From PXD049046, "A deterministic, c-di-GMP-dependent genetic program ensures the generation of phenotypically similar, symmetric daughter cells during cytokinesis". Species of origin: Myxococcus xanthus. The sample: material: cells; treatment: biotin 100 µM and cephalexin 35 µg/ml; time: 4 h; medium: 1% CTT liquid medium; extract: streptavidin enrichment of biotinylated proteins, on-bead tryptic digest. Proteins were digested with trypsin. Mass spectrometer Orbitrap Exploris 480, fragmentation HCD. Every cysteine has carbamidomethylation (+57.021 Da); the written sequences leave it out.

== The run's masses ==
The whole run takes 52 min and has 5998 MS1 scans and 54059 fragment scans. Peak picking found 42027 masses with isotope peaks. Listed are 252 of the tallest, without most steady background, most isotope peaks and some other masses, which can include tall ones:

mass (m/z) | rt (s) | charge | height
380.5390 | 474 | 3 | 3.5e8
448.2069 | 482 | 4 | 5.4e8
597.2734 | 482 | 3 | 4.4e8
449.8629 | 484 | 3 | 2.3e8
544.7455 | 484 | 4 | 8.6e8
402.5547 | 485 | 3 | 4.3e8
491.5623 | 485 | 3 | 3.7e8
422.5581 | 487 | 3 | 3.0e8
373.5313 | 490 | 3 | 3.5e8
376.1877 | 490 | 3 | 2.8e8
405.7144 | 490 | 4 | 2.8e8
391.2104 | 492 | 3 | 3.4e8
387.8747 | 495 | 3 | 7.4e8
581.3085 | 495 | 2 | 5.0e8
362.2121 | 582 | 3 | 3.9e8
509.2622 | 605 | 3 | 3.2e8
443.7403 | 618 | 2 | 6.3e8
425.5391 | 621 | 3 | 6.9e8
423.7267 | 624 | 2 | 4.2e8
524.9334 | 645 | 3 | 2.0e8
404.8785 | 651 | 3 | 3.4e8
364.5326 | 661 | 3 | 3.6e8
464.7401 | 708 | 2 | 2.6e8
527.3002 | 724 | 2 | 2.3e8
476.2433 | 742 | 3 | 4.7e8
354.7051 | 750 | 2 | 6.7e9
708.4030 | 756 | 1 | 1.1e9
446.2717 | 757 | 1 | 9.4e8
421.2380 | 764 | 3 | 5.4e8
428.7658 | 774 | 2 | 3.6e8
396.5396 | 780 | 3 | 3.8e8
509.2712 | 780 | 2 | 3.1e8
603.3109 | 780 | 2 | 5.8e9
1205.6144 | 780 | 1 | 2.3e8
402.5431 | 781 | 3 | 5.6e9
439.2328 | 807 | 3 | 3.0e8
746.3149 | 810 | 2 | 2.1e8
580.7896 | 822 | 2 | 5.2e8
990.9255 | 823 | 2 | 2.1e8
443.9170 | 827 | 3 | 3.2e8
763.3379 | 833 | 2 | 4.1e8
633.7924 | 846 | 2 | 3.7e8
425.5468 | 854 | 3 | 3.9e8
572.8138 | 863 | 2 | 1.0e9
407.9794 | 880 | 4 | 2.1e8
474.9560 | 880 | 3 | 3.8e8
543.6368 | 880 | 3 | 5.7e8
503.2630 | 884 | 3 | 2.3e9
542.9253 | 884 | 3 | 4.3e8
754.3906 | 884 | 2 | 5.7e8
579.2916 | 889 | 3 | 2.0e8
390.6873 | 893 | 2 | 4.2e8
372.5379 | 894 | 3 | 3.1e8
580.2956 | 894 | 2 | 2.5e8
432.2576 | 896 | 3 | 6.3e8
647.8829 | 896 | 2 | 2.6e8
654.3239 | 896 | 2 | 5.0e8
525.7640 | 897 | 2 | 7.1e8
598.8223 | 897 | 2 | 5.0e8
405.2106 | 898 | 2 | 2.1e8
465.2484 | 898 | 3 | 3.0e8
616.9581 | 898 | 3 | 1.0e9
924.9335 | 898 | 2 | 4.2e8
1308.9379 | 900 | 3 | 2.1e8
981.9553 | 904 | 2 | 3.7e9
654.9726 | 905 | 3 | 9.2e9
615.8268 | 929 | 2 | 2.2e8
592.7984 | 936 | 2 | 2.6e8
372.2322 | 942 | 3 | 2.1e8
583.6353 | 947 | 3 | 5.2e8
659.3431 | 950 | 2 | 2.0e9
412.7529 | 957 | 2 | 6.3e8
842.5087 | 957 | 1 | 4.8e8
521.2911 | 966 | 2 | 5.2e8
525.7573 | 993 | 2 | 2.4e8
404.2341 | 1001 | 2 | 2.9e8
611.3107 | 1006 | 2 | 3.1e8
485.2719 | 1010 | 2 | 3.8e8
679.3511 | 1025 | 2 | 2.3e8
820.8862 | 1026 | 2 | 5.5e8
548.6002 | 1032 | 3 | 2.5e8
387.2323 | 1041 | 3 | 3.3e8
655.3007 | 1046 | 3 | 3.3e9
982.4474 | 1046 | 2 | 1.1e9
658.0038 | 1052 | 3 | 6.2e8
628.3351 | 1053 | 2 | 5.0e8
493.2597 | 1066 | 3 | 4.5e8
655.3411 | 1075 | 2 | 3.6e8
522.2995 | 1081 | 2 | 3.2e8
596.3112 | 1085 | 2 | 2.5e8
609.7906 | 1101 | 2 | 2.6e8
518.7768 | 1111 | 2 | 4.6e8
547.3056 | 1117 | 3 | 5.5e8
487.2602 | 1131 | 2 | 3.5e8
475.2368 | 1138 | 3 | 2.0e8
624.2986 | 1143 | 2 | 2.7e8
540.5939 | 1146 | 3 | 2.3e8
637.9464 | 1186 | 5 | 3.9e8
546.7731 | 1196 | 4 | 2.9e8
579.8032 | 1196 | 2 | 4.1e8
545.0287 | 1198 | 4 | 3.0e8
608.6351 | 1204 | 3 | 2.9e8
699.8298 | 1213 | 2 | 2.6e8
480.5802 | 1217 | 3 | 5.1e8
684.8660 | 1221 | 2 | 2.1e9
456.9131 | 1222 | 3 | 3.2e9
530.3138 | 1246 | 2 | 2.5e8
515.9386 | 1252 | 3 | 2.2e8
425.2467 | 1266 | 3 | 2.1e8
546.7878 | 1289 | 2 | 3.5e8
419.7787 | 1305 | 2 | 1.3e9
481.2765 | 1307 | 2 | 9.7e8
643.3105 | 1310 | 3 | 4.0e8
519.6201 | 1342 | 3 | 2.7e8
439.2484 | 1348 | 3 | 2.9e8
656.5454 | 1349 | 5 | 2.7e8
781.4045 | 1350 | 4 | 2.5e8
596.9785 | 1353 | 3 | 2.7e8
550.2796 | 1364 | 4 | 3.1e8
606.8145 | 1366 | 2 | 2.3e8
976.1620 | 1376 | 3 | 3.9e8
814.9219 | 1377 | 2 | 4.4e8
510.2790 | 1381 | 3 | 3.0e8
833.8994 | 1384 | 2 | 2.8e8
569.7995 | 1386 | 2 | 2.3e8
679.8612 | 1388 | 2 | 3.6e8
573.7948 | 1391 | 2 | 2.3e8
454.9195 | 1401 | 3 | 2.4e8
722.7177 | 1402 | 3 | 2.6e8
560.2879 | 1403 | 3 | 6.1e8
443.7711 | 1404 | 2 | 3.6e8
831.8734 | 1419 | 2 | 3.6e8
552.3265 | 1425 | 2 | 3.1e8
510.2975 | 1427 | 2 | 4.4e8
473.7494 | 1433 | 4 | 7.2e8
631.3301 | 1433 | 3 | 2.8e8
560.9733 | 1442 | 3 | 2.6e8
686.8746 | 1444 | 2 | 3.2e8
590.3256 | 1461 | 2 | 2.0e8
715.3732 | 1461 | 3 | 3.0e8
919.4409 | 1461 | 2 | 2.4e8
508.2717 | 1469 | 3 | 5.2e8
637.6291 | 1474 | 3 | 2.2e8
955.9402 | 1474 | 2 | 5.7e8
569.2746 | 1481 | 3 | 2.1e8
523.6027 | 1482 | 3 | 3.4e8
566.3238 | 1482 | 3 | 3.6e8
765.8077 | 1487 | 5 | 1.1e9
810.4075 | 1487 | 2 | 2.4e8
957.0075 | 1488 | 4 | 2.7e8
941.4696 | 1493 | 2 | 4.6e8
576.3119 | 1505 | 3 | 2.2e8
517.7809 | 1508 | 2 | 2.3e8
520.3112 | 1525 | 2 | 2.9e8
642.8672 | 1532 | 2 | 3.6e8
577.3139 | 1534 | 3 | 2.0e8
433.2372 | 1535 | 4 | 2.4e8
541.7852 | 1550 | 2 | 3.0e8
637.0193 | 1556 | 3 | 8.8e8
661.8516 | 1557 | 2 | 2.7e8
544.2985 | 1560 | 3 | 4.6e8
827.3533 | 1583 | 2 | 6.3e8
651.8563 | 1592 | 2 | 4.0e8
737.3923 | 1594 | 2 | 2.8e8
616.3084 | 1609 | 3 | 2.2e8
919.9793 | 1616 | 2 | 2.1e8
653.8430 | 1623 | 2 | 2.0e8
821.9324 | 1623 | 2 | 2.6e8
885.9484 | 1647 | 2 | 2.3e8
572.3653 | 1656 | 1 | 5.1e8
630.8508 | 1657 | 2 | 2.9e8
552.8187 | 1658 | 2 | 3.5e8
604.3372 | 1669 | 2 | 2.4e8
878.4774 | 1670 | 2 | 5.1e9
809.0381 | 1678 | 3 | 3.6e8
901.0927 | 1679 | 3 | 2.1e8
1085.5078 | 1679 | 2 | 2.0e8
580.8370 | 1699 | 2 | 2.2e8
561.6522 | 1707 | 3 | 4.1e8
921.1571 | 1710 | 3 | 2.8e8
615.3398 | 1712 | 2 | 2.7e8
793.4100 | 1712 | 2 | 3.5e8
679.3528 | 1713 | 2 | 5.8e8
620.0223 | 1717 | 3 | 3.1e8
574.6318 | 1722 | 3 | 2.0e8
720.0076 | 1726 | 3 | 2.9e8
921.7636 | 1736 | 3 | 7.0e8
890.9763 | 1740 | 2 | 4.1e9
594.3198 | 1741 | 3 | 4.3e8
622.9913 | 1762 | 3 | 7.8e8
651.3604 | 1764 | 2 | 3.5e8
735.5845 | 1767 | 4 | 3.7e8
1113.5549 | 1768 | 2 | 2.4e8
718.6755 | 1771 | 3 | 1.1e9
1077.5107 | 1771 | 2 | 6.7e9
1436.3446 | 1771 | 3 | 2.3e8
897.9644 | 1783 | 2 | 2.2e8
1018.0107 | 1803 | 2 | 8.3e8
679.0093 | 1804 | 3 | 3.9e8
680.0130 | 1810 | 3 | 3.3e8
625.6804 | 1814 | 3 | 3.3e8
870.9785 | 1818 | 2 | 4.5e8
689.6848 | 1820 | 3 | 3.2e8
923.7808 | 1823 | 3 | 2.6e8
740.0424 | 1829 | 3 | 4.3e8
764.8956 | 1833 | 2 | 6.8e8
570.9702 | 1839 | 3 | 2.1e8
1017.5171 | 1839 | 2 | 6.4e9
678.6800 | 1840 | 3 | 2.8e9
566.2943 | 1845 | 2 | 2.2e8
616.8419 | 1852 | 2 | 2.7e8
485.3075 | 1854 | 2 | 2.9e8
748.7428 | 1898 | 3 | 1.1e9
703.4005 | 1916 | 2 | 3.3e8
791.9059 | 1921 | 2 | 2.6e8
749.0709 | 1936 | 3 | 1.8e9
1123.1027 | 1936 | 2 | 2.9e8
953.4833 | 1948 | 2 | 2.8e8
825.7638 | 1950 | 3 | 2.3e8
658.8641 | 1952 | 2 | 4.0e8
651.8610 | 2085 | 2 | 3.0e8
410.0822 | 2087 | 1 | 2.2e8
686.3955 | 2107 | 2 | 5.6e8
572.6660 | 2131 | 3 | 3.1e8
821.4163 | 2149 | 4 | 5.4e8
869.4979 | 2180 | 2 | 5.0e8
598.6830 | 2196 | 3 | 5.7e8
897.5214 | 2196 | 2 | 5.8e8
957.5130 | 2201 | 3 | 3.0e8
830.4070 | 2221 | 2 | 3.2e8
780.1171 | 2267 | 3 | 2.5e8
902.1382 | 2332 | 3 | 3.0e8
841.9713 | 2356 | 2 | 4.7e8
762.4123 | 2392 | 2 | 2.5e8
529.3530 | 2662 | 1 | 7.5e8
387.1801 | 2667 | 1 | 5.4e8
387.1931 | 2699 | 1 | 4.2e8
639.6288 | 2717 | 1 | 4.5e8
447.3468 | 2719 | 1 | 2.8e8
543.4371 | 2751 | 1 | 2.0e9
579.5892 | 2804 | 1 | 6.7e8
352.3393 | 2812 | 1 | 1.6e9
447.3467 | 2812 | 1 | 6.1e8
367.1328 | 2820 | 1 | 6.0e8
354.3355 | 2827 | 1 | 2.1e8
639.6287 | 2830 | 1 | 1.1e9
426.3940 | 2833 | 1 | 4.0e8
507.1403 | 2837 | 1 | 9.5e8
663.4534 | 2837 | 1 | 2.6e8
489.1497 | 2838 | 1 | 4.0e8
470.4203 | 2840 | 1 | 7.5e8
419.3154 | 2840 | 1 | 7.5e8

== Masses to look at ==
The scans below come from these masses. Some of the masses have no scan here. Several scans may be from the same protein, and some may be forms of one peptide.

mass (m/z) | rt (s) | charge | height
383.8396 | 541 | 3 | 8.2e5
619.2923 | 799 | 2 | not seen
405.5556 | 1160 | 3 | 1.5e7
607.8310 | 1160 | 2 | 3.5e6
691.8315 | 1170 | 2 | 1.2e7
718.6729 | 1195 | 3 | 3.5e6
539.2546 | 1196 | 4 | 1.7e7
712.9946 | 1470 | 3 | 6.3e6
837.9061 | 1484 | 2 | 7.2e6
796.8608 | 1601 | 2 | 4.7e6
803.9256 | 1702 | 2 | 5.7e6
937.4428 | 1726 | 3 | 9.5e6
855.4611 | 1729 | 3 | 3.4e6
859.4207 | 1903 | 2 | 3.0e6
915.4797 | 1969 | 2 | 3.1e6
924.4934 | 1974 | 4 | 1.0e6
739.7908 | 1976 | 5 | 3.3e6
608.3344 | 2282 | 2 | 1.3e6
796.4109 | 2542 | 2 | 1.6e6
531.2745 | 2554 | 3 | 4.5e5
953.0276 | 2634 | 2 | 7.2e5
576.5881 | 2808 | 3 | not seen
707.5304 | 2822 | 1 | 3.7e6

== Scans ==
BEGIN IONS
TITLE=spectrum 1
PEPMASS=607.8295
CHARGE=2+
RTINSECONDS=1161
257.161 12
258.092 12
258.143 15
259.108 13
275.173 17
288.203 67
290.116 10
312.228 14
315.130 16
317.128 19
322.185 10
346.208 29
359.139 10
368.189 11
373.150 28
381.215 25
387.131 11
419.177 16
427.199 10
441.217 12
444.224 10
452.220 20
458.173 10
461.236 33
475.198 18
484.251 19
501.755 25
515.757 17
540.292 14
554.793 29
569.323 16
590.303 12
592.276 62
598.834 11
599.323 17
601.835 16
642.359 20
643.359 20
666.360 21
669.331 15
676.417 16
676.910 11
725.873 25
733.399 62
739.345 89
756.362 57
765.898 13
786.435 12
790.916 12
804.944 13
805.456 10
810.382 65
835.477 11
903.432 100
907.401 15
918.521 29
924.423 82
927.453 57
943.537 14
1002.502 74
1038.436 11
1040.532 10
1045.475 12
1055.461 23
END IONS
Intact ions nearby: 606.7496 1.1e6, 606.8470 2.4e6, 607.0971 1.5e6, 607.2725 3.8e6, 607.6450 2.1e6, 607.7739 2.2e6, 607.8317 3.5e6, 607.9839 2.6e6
Fragment assignments: 441.217: y3, 540.292: y4, 669.331: y5, 756.362: y6, 903.432: y7, 452.220: y7++, 1002.502: y8, 501.755: y8++, 312.228: b3, 1040.532: b9, 739.345: y6-NH3, 599.323: prec-NH3++
Peptide call: VLVFSEVHER
Posterior probability: 99%
From: Glutamine synthetase (glnA, Q1DDV0)
Likely interfering peptide: SAMNAFMDAQK (2+, m/z 607.27): 275.173: y2, 290.116: b3, 346.208: y3, 461.236: y4, 475.198: b5, 592.276: y5, 810.382: y7, 924.423: y8, 1055.461: y9

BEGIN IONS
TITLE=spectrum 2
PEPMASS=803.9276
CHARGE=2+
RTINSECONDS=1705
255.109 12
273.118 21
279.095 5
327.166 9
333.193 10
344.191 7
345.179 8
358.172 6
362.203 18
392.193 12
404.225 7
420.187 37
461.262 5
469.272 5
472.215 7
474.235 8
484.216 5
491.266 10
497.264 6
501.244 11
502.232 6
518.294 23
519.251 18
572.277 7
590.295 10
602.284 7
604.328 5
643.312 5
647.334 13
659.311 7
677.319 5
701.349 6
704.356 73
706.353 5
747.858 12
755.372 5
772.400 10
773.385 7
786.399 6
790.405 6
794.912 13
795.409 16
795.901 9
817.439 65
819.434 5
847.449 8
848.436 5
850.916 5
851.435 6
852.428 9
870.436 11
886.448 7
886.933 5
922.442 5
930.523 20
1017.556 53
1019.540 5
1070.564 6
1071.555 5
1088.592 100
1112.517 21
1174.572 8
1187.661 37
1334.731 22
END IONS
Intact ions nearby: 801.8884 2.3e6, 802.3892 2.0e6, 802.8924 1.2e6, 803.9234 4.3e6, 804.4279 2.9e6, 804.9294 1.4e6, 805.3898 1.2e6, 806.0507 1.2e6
Fragment assignments: 362.203: y3, 518.294: y5, 647.334: y6, 704.356: y7, 817.439: y8, 930.523: y9, 1017.556: y10, 1088.592: y11, 1187.661: y12, 1334.731: y13, 273.118: b3, 420.187: b4, 519.251: b5, 590.295: b6, 677.319: b7, 790.405: b8, 344.191: y3-H2O, 345.179: y3-NH3, 255.109: b3-H2O, 501.244: b5-H2O, 502.232: b5-NH3, 572.277: b6-H2O, 659.311: b7-H2O, 772.400: b8-H2O, 773.385: b8-NH3, 392.193: a4, 794.912: prec-H2O++, 795.409: prec-NH3++
Peptide call: GSQFVASILGEGVQSK
Posterior probability: 99%
From: Glutamine synthetase (glnA, Q1DDV0)

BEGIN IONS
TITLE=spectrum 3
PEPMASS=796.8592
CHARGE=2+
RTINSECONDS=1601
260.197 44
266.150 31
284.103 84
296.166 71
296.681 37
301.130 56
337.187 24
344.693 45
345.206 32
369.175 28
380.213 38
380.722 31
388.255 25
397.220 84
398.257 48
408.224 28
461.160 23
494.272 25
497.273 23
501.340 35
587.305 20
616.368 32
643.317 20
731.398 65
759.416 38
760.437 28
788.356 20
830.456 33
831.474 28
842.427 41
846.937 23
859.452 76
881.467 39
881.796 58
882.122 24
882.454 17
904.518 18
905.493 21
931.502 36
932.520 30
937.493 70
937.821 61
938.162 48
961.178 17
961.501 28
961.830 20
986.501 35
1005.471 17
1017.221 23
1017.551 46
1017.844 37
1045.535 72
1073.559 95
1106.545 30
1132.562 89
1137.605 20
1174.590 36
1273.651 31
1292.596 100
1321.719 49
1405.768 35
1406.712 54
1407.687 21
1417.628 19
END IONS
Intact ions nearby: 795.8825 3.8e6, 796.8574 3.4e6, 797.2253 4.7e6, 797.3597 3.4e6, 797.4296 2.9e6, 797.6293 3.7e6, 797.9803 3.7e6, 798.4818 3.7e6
Fragment assignments: 260.197: y2, 388.255: y3, 501.340: y4, 616.368: y5, 731.398: y6, 859.452: y7, 1045.535: y8, 1132.562: y9, 1292.596: y10, 301.130: b2, 461.160: b3, 842.427: y7-NH3, 284.103: b2-NH3, 788.356: prec-NH3++
Peptide call: WNCSWQDDLQLK
Posterior probability: 99%
From: Transcriptional regulator, TetR family (MXAN_0090, Q1DG50)

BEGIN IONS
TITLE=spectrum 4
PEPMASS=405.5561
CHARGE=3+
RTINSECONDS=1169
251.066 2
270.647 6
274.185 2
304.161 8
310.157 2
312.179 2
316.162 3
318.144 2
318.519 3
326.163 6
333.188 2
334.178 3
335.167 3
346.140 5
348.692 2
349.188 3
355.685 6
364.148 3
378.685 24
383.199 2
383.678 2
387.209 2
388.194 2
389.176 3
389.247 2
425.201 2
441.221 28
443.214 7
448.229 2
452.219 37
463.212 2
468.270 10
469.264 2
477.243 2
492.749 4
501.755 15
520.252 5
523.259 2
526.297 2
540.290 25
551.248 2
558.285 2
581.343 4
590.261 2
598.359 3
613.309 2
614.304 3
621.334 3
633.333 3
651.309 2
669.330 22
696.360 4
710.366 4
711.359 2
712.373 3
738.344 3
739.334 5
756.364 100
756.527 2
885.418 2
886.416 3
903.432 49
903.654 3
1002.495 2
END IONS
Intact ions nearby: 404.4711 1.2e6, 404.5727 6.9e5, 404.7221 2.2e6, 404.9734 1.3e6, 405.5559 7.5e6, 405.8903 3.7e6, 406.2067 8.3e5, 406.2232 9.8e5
Same neutral mass as scan 1, in a different charge state and at about the same time. Shared peaks include that scan's y3, y4, y5, y6, y7, y7++, y8 and y8++.
Fragment assignments: 304.161: y2, 441.221: y3, 540.290: y4, 270.647: y4++, 669.330: y5, 335.167: y5++, 756.364: y6, 378.685: y6++, 903.432: y7, 452.219: y7++, 1002.495: y8, 501.755: y8++, 523.259: y4-NH3, 326.163: y5-H2O++, 738.344: y6-H2O, 739.334: y6-NH3, 885.418: y7-H2O, 886.416: y7-NH3, 443.214: y7-H2O++, 492.749: y8-H2O++, 334.178: int(VFS), 346.140: int(FSE-H2O), 364.148: int(FSE)
Peptide call: VLVFSEVHER
Posterior probability: 99%
From: Glutamine synthetase (glnA, Q1DDV0)

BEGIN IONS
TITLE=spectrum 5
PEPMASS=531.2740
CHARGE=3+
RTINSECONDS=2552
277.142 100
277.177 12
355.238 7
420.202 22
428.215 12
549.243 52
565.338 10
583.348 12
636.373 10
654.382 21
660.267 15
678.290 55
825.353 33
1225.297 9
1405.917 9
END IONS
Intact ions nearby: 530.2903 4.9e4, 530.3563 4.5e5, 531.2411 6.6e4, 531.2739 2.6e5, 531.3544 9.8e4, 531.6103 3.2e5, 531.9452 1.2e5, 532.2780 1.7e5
Fragment assignments: 420.202: y3, 549.243: y4, 678.290: y5, 825.353: y6, 355.238: b3, 583.348: b5, 654.382: b6, 660.267: y5-H2O, 565.338: b5-H2O, 636.373: b6-H2O
Peptide call: QLLLDALFEEMNR
Posterior probability: 99%
From: Transcriptional regulator, TetR family (MXAN_0090, Q1DG50)

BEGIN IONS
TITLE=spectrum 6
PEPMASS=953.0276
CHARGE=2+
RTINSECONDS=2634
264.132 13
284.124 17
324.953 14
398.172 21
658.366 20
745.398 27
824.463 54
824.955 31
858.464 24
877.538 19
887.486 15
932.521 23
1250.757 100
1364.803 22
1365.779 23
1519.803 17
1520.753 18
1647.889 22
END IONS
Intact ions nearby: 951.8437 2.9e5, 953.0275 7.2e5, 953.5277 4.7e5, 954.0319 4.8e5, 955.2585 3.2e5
Fragment assignments: 1250.757: y10, 1364.803: y11, 824.463: y14++, 284.124: int(APD), 398.172: int(PDAN)
Peptide call: SVAPDANPYLVLYTLLR
Posterior probability: 90%
From: Glutamine synthetase (glnA, Q1DDV0)

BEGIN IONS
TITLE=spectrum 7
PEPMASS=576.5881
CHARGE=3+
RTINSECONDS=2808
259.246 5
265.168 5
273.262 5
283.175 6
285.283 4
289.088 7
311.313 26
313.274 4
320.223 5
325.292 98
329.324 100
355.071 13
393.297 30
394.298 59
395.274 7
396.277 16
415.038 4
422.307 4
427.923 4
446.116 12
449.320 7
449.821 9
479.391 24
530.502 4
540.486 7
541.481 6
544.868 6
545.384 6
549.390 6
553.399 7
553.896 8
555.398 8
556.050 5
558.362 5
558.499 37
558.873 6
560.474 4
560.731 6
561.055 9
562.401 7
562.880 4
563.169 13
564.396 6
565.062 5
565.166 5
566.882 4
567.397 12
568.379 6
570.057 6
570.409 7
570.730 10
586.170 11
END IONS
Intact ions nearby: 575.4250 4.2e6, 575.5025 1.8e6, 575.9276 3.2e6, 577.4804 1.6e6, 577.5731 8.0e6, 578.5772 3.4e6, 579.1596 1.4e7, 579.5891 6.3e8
Fragment assignments: no assignments
Peptide call: not identified

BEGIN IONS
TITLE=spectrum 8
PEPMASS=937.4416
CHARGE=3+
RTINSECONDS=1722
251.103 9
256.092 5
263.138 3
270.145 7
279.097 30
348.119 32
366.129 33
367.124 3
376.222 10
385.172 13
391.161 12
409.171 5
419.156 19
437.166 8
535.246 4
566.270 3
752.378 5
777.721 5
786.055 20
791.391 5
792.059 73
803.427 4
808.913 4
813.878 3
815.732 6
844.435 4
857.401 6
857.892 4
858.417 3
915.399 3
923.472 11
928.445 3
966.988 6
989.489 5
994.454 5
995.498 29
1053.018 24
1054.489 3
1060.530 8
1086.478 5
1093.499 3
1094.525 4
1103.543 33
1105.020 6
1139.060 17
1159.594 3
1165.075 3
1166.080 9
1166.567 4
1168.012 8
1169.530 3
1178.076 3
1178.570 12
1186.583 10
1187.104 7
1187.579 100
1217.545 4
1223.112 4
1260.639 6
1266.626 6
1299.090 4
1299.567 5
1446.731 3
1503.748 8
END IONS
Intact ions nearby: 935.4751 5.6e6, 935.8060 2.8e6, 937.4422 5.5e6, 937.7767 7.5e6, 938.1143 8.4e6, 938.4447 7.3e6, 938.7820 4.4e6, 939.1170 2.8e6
Fragment assignments: 535.246: y5, 1093.499: y10, 813.878: y15++, 857.401: y16++, 1086.478: y20++, 1168.012: y21++, 1217.545: y22++, 1299.090: y23++, 376.222: b3, 1166.567: b21++
Peptide call: LVYVYDDLDSPADLHVMNVDGSESR picked at isotope +1
Posterior probability: 45%
Other possibilities: IVYVYDDLDSPADLHVMNVDGSESR picked at isotope +1 45%
From: Peptidase, S9C (Acylaminoacyl-peptidase) subfamily (MXAN_6601, Q1CY03)

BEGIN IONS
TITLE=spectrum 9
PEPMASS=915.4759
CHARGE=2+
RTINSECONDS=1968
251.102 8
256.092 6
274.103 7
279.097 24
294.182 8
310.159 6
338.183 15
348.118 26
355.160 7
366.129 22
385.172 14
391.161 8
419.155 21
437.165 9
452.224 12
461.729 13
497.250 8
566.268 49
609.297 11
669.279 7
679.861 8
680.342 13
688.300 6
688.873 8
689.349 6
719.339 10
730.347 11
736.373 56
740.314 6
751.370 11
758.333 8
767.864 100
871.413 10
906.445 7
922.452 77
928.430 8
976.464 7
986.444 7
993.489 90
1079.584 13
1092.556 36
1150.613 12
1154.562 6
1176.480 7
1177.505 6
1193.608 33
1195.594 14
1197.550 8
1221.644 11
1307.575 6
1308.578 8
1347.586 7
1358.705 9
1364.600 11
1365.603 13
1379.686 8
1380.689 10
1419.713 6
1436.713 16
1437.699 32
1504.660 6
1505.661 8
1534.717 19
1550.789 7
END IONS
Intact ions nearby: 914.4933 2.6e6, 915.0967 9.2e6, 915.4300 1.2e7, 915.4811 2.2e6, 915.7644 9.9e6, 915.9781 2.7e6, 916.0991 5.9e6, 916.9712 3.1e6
Fragment assignments: 294.182: y2, 1079.584: y9, 1150.613: y10, 1221.644: y11, 1358.705: y12, 679.861: y12++, 274.103: b3, 609.297: b6, 680.342: b7, 751.370: b8, 256.092: b3-H2O, 355.160: b4-H2O
Peptide call: DGTVVHAAPEIEGFLFK
Posterior probability: 90%
From: Glutamine synthetase (glnA, Q1DDV0)

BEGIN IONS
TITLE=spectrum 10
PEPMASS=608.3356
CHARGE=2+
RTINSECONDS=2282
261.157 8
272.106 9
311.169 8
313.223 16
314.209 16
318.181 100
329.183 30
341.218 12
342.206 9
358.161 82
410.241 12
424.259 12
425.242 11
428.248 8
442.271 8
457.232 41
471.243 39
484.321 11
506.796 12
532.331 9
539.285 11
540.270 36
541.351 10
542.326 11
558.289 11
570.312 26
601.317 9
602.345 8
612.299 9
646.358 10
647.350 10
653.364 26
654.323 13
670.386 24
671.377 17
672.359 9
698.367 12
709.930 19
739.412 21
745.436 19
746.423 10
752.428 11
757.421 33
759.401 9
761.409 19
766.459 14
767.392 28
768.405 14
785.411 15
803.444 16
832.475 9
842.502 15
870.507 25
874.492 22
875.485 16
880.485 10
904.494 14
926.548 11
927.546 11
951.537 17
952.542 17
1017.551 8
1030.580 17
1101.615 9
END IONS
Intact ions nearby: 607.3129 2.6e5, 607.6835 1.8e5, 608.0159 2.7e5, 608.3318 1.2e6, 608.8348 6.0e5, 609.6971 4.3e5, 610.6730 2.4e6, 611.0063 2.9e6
Fragment assignments: 318.181: y2, 646.358: y5, 745.436: y6, 358.161: b3, 471.243: b4, 570.312: b5, 698.367: b6, 785.411: b7, 767.392: b7-H2O, 880.485: b8-H2O, 311.169: int(QSI-H2O), 314.209: int(SIL), 329.183: int(QSI), 341.218: int(LVQ), 428.248: int(LVQS), 457.232: int(DELV)
Peptide call: IDELVQSILW
Posterior probability: 99%
From: Response regulator (BHS09_28470, A0A4Y6B8P0)

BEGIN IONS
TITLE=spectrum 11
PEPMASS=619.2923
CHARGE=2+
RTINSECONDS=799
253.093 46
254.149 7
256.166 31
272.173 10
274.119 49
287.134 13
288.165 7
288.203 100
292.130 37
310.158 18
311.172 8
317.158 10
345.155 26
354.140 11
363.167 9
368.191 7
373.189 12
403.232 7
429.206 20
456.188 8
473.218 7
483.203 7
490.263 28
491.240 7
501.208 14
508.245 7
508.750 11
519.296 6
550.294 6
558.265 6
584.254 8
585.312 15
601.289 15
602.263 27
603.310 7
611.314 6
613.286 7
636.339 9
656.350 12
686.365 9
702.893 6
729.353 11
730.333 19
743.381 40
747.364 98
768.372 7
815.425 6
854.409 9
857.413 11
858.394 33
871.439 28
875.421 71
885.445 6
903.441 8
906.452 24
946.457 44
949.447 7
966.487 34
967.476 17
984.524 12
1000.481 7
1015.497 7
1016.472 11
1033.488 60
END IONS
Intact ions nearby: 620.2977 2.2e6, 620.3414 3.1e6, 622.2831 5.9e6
Fragment assignments: 288.203: y2, 403.232: y3, 490.263: y4, 310.158: y5++, 747.364: y6, 875.421: y7, 946.457: y8, 1033.488: y9, 292.130: b3, 363.167: b4, 601.289: y5-H2O, 729.353: y6-H2O, 730.333: y6-NH3, 857.413: y7-H2O, 858.394: y7-NH3, 429.206: y7-H2O++, 1016.472: y9-NH3, 508.245: y9-H2O++, 274.119: b3-H2O, 345.155: b4-H2O, 473.218: b5-H2O, 602.263: b6-NH3, 287.134: int(SAQ)
Peptide call: GFSAQQESDLR
Posterior probability: 99%
From: Glutamine synthetase (glnA, Q1DDV0)

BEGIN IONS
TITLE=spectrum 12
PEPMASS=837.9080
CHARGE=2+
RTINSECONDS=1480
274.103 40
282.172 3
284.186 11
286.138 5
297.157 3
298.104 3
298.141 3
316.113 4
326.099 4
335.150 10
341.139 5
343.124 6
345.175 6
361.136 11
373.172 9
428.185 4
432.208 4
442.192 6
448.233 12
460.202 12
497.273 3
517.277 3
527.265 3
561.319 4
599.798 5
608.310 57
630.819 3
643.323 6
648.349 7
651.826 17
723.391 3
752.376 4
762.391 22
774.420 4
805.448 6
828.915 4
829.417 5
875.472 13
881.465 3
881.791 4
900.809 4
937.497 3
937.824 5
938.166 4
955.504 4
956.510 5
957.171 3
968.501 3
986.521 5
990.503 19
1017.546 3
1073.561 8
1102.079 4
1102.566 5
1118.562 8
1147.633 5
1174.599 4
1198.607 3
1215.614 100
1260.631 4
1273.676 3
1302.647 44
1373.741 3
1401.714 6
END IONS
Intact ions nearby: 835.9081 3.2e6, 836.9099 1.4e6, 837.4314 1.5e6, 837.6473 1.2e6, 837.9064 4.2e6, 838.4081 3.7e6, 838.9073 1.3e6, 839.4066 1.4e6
Fragment assignments: 335.150: y2, 448.233: y3, 561.319: y4, 648.349: y5, 762.391: y6, 875.472: y7, 990.503: y8, 1118.562: y9, 1215.614: y10, 608.310: y10++, 1302.647: y11, 651.826: y11++, 1401.714: y12, 274.103: b3, 373.172: b4, 460.202: b5, 599.798: y10-NH3++, 442.192: b5-H2O, 345.175: a4, 432.208: a5, 286.138: int(GEV)
Peptide call: SGEVSPQDINSIICR
Posterior probability: 65%
Other possibilities: SGEVSPQDINSLICR 35%
From: Transcriptional regulator, TetR family (MXAN_0090, Q1DG50)

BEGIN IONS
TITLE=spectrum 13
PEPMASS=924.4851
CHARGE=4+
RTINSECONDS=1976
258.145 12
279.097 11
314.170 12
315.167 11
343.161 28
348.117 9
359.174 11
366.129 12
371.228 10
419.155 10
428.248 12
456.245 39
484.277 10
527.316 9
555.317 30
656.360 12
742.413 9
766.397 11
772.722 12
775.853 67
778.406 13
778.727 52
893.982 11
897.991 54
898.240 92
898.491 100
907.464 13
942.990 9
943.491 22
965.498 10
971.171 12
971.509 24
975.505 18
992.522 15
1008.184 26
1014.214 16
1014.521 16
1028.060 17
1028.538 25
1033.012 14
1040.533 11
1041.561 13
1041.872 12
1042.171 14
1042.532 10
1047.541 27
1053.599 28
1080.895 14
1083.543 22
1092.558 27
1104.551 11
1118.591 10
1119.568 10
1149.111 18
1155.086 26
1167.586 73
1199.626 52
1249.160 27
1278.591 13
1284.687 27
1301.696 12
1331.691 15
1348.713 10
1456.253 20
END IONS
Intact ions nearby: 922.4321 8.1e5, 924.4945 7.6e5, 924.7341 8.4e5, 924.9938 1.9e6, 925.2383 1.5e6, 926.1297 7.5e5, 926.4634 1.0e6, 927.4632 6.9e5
Fragment assignments: 907.464: y15++, 942.990: y16++, 992.522: y17++, 1092.558: y19++, 1149.111: y20++, 766.397: y20+++, 1199.626: y21++, 1249.160: y22++, 1284.687: y23++, 1348.713: y24++, 1456.253: y27++, 971.171: y27+++, 1047.541: y29+++, 343.161: b4, 456.245: b5, 555.317: b6, 656.360: b7, 1083.543: y19-H2O++, 315.167: a4, 428.248: a5, 527.316: a6, 258.145: int(GVT), 314.170: int(AEL), 971.509: y27+++ isotope
Peptide call: AAAELVTQGGTQAVTLEAVAAHAGVTK[Biotin]GGLQHHFK
Posterior probability: 30%
From: Transcriptional regulator, TetR family (MXAN_0090, Q1DG50), if the peptide is right

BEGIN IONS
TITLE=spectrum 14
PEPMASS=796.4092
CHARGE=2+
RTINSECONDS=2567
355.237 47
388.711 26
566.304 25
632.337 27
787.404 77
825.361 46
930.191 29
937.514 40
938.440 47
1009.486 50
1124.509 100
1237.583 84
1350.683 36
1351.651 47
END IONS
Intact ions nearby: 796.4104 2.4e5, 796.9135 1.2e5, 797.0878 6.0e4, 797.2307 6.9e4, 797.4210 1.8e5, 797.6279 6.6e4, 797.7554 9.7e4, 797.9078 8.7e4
Fragment assignments: 825.361: y6, 938.440: y7, 1009.486: y8, 1124.509: y9, 1237.583: y10, 1350.683: y11, 355.237: b3, 787.404: prec-H2O++
Peptide call: QLLLDALFEEMNR
Posterior probability: 99%
From: Transcriptional regulator, TetR family (MXAN_0090, Q1DG50)

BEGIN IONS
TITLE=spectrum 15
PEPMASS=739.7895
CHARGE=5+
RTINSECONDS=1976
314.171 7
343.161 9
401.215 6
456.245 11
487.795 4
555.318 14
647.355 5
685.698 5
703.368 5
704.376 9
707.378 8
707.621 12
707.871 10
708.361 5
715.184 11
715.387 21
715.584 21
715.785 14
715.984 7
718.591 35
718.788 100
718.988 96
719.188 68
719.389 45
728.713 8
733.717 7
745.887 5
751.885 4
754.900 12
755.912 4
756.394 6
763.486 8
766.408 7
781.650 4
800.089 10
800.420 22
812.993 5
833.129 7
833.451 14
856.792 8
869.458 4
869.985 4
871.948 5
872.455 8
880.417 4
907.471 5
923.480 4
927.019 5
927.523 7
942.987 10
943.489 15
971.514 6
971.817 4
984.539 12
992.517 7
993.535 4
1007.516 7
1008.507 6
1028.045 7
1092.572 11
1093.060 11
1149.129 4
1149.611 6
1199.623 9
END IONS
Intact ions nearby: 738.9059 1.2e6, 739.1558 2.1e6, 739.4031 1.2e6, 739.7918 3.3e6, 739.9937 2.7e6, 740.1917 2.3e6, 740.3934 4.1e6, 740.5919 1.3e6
Fragment assignments: 923.480: y8, 871.948: y14++, 907.471: y15++, 942.987: y16++, 992.517: y17++, 1028.045: y18++, 685.698: y18+++, 1092.572: y19++, 728.713: y19+++, 766.408: y20+++, 1199.623: y21++, 800.089: y21+++, 856.792: y23+++, 343.161: b4, 456.245: b5, 555.318: b6, 800.420: y21+++ isotope, 872.455: y14++ isotope, 943.489: y16++ isotope
Peptide call: AAAELVTQGGTQAVTLEAVAAHAGVTK[Biotin]GGLQHHFK
Posterior probability: 25%
Other possibilities: AAAELVTQGGTQAVTLEAVAAHAGVTKGGLQHHFK[Biotin] 5%
From: Transcriptional regulator, TetR family (MXAN_0090, Q1DG50), if the peptide is right

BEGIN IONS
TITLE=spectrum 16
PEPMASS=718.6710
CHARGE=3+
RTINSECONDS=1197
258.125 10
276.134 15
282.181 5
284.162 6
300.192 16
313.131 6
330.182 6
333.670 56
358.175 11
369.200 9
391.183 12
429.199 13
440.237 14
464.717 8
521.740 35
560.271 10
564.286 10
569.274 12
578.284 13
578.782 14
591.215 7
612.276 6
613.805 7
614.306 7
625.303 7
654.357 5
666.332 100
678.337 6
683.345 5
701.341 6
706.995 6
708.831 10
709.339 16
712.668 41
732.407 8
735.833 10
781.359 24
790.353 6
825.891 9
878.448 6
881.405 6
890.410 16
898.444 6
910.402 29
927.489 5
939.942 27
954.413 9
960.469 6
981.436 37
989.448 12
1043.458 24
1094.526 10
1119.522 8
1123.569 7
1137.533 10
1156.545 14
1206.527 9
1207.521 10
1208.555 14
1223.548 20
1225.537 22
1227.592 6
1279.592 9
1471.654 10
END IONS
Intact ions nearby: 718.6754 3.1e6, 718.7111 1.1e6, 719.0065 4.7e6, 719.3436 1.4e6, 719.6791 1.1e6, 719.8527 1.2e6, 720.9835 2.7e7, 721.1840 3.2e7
Fragment assignments: 369.200: y3, 440.237: y4, 569.274: y5, 666.332: y6, 333.670: y6++, 781.359: y7, 391.183: y7++, 910.402: y8, 981.436: y9, 1094.526: y10, 1208.555: y11, 1279.592: y12, 708.831: y13++, 825.891: y15++, 890.410: y16++, 939.942: y17++, 276.134: b2, 881.405: y16-H2O++, 258.125: b2-H2O, 358.175: b3-NH3, 429.199: b7-H2O++, 464.717: b8-H2O++, 1043.458: b9-NH3, 521.740: b9-H2O++, 1156.545: b10-NH3, 578.284: b10-H2O++, 578.782: b10-NH3++, 1227.592: b11-NH3, 613.805: b11-H2O++, 1471.654: b13-NH3, 735.833: b13-H2O++, 712.668: prec-H2O+++, 614.306: b11-H2O++ isotope, 709.339: y13++ isotope
Peptide call: QFVESFHANIAEDPEAHGR
Posterior probability: 99%
From: Transcriptional regulator, TetR family (MXAN_0090, Q1DG50)

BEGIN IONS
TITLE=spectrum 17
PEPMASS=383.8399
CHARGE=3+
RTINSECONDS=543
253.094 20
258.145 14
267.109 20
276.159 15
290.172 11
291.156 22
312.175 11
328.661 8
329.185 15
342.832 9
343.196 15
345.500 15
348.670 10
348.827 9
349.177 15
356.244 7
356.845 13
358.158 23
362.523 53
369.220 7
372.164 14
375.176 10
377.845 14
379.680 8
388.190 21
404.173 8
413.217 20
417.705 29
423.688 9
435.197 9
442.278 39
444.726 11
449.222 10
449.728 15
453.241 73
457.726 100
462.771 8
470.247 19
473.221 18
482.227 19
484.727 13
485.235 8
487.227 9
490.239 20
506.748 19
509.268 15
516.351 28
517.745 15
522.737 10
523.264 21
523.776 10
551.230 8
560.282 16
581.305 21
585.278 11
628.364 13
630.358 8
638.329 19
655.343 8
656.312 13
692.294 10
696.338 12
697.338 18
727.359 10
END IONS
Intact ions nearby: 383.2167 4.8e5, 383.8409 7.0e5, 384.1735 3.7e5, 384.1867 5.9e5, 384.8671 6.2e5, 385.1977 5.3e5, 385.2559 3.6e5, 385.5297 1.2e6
Fragment assignments: 276.159: y2, 413.217: y3, 560.282: y4, 697.338: y5, 349.177: y5++, 417.705: y6++, 482.227: y7++, 517.745: y8++, 345.500: y8+++, 258.145: y2-H2O, 473.221: y7-H2O++
Peptide call: DAEHHFHEK
Posterior probability: 99%
From: Glutamine synthetase (glnA, Q1DDV0)

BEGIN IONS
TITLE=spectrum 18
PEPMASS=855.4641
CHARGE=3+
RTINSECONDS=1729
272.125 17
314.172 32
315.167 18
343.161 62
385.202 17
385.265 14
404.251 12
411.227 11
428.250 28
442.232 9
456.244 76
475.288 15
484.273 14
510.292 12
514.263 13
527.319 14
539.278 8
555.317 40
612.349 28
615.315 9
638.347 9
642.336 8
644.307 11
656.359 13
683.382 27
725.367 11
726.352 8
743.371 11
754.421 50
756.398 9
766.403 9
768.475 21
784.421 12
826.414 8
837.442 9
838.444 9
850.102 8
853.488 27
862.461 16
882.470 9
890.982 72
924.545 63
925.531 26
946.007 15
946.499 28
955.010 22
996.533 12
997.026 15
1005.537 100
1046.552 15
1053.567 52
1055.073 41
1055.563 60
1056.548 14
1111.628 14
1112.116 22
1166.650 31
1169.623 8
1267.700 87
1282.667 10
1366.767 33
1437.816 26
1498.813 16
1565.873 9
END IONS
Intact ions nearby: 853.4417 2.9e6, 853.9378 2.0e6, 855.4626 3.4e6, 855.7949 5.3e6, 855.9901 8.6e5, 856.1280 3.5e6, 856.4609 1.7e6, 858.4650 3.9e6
Fragment assignments: 404.251: y4, 475.288: y5, 612.349: y6, 683.382: y7, 754.421: y8, 853.488: y9, 1053.567: y11, 1166.650: y12, 1267.700: y13, 1366.767: y14, 1437.816: y15, 1565.873: y16, 862.461: y18++, 890.982: y19++, 955.010: y20++, 1005.537: y21++, 1055.073: y22++, 1111.628: y23++, 343.161: b4, 456.244: b5, 555.317: b6, 656.359: b7, 784.421: b8, 882.470: y19-NH3++, 946.007: y20-H2O++, 946.499: y20-NH3++, 996.533: y21-H2O++, 997.026: y21-NH3++, 1046.552: y22-NH3++, 638.347: b7-H2O, 766.403: b8-H2O, 315.167: a4, 428.250: a5, 527.319: a6, 272.125: int(AAE), 314.172: int(AEL)
Peptide call: AAAELVTQGGTQAVTLEAVAAHAGVTK
Posterior probability: 99%
From: Transcriptional regulator, TetR family (MXAN_0090, Q1DG50)

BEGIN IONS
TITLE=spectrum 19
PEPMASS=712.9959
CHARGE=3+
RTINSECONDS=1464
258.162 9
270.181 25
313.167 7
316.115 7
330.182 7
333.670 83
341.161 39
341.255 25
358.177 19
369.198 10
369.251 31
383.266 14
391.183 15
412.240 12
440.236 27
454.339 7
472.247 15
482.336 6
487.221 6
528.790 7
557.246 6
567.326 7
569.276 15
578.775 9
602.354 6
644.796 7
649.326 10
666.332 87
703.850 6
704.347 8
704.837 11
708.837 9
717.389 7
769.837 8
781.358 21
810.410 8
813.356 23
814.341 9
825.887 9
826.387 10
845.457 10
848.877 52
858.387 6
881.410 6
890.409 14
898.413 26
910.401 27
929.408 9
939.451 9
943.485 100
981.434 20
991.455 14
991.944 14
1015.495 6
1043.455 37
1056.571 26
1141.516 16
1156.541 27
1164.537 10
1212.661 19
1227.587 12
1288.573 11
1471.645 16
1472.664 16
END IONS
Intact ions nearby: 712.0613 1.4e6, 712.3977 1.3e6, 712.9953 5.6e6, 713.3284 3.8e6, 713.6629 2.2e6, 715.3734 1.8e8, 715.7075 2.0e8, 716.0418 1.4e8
Compared with scan 16, the neutral mass is about 17.03 Da lighter. Shared peaks include that scan's y6++, y7, y7++, y8, y9, y13++, y15++ and y16++.
Fragment assignments: 369.198: y3, 440.236: y4, 569.276: y5, 666.332: y6, 333.670: y6++, 781.358: y7, 391.183: y7++, 910.401: y8, 981.434: y9, 708.837: y13++, 825.887: y15++, 890.409: y16++, 358.177: b3, 487.221: b4, 858.387: b7, 929.408: b8, 1043.455: b9, 1156.541: b10, 578.775: b10++, 1227.587: b11, 1471.645: b13, 881.410: y16-H2O++, 330.182: a3, 316.115: int(AED), 826.387: y15++ isotope
Peptide call: [Gln->pyro-Glu]-QFVESFHANIAEDPEAHGR
Posterior probability: 99%
From: Transcriptional regulator, TetR family (MXAN_0090, Q1DG50)

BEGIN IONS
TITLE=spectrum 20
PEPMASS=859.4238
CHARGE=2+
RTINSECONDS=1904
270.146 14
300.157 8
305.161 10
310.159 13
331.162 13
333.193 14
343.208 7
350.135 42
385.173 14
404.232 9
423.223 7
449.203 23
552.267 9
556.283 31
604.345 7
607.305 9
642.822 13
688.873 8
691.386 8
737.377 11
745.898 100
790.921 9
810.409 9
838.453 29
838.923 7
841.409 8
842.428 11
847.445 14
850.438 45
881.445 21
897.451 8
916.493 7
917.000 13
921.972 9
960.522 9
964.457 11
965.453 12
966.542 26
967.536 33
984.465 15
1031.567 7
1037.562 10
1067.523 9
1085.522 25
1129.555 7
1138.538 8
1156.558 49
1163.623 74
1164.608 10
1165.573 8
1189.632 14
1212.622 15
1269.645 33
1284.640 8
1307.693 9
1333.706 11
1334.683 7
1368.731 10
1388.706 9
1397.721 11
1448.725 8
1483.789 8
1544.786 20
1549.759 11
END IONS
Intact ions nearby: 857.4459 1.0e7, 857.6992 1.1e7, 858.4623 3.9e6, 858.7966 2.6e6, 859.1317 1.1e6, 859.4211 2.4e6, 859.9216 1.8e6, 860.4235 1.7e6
Fragment assignments: 423.223: y3, 552.267: y4, 897.451: y7, 984.465: y8, 1085.522: y9, 1156.558: y10, 1269.645: y11, 1368.731: y12, 350.135: b3, 449.203: b4, 1067.523: y9-H2O, 1138.538: y10-H2O
Peptide call: GYEVIATSTLMEFEK
Posterior probability: 99%
From: Response regulator (BHS09_28470, A0A4Y6B8P0)

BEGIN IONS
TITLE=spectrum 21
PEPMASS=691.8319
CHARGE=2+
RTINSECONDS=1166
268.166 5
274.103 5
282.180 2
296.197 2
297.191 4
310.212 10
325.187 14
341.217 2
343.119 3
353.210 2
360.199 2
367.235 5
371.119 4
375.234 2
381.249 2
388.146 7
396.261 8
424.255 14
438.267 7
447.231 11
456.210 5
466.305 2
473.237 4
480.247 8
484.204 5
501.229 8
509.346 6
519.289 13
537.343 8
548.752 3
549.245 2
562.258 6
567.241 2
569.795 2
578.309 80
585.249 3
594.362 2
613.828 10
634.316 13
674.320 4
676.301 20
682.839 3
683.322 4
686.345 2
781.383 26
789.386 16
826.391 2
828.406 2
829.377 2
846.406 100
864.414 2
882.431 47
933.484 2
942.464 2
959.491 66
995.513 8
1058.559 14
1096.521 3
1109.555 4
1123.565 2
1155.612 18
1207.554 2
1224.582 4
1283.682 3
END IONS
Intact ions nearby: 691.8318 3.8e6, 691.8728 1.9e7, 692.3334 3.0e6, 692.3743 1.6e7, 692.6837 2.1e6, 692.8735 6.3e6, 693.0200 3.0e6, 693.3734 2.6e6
Fragment assignments: 375.234: y3, 519.289: y5, 634.316: y6, 781.383: y7, 882.431: y8, 995.513: y9, 1109.555: y10, 1224.582: y11, 274.103: b3, 388.146: b4, 501.229: b5, 864.414: y8-H2O, 1207.554: y11-NH3, 371.119: b4-NH3, 484.204: b5-NH3, 585.249: b6-NH3, 473.237: a5, 683.322: prec-NH3++
Peptide call: SADNLTFDGSSIR
Posterior probability: 99%
From: Glutamine synthetase (glnA, Q1DDV0)
Likely interfering peptide: VGAPVIGLNDSGGAR (2+, m/z 691.87): 325.187: b4, 360.199: y4, 424.255: b5, 447.231: y5, 562.258: y6, 594.362: b7, 676.301: y7, 789.386: y8, 846.406: y9, 959.491: y10, 1058.559: y11, 1155.612: y12

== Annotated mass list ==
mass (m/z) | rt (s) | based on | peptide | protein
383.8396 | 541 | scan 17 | DAEHHFHEK | glnA
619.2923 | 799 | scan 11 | GFSAQQESDLR | glnA
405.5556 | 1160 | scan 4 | VLVFSEVHER | glnA
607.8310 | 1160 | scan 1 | VLVFSEVHER | glnA
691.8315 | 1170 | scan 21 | SADNLTFDGSSIR | glnA
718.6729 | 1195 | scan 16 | QFVESFHANIAEDPEAHGR | Transcriptional regulator, TetR family (Q1DG50)
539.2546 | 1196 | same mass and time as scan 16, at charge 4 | QFVESFHANIAEDPEAHGR | Transcriptional regulator, TetR family (Q1DG50)
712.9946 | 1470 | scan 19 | [Gln->pyro-Glu]-QFVESFHANIAEDPEAHGR | Transcriptional regulator, TetR family (Q1DG50)
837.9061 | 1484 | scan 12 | SGEVSPQDINSIICR (I or L uncertain) | Transcriptional regulator, TetR family (Q1DG50)
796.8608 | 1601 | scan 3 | WNCSWQDDLQLK | Transcriptional regulator, TetR family (Q1DG50)
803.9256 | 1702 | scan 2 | GSQFVASILGEGVQSK | glnA
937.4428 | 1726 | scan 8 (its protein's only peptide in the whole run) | LVYVYDDLDSPADLHVMNVDGSESR picked at isotope +1 (I or L uncertain) | Peptidase, S9C (Acylaminoacyl-peptidase) subfamily (Q1CY03) (rests on one peptide)
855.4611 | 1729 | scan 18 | AAAELVTQGGTQAVTLEAVAAHAGVTK | Transcriptional regulator, TetR family (Q1DG50)
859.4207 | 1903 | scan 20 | GYEVIATSTLMEFEK | Response regulator (A0A4Y6B8P0)
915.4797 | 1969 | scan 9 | DGTVVHAAPEIEGFLFK | glnA
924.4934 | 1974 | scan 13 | AAAELVTQGGTQAVTLEAVAAHAGVTK[Biotin]GGLQHHFK (only a guess) | Transcriptional regulator, TetR family (Q1DG50), if the peptide is right
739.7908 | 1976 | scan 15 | AAAELVTQGGTQAVTLEAVAAHAGVTK[Biotin]GGLQHHFK (only a guess) | Transcriptional regulator, TetR family (Q1DG50), if the peptide is right
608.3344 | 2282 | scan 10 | IDELVQSILW | Response regulator (A0A4Y6B8P0)
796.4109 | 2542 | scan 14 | QLLLDALFEEMNR | Transcriptional regulator, TetR family (Q1DG50)
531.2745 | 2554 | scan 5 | QLLLDALFEEMNR | Transcriptional regulator, TetR family (Q1DG50)
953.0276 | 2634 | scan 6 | SVAPDANPYLVLYTLLR | glnA
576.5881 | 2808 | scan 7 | not assigned | -
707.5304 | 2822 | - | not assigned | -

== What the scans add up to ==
- Scans 1, 2, 4, 6, 9, 11, 17 and 21: 7 peptides of Glutamine synthetase (glnA, Q1DDV0). These scans cover residues 78-101, 122-131, 155-171, 174-182, 373-389 and 424-439 of its 479 residues.
- Scans 3, 5, 12, 14, 16, 18 and 19: 5 peptides of Transcriptional regulator, TetR family (MXAN_0090, Q1DG50). These scans cover residues 25-51, 62-93 and 132-158 of its 193 residues. Scans 13 and 15 may belong here too.
- Scans 10 and 20: 2 peptides of Response regulator (BHS09_28470, A0A4Y6B8P0). These scans cover residues 28-42 and 118-127 of its 127 residues.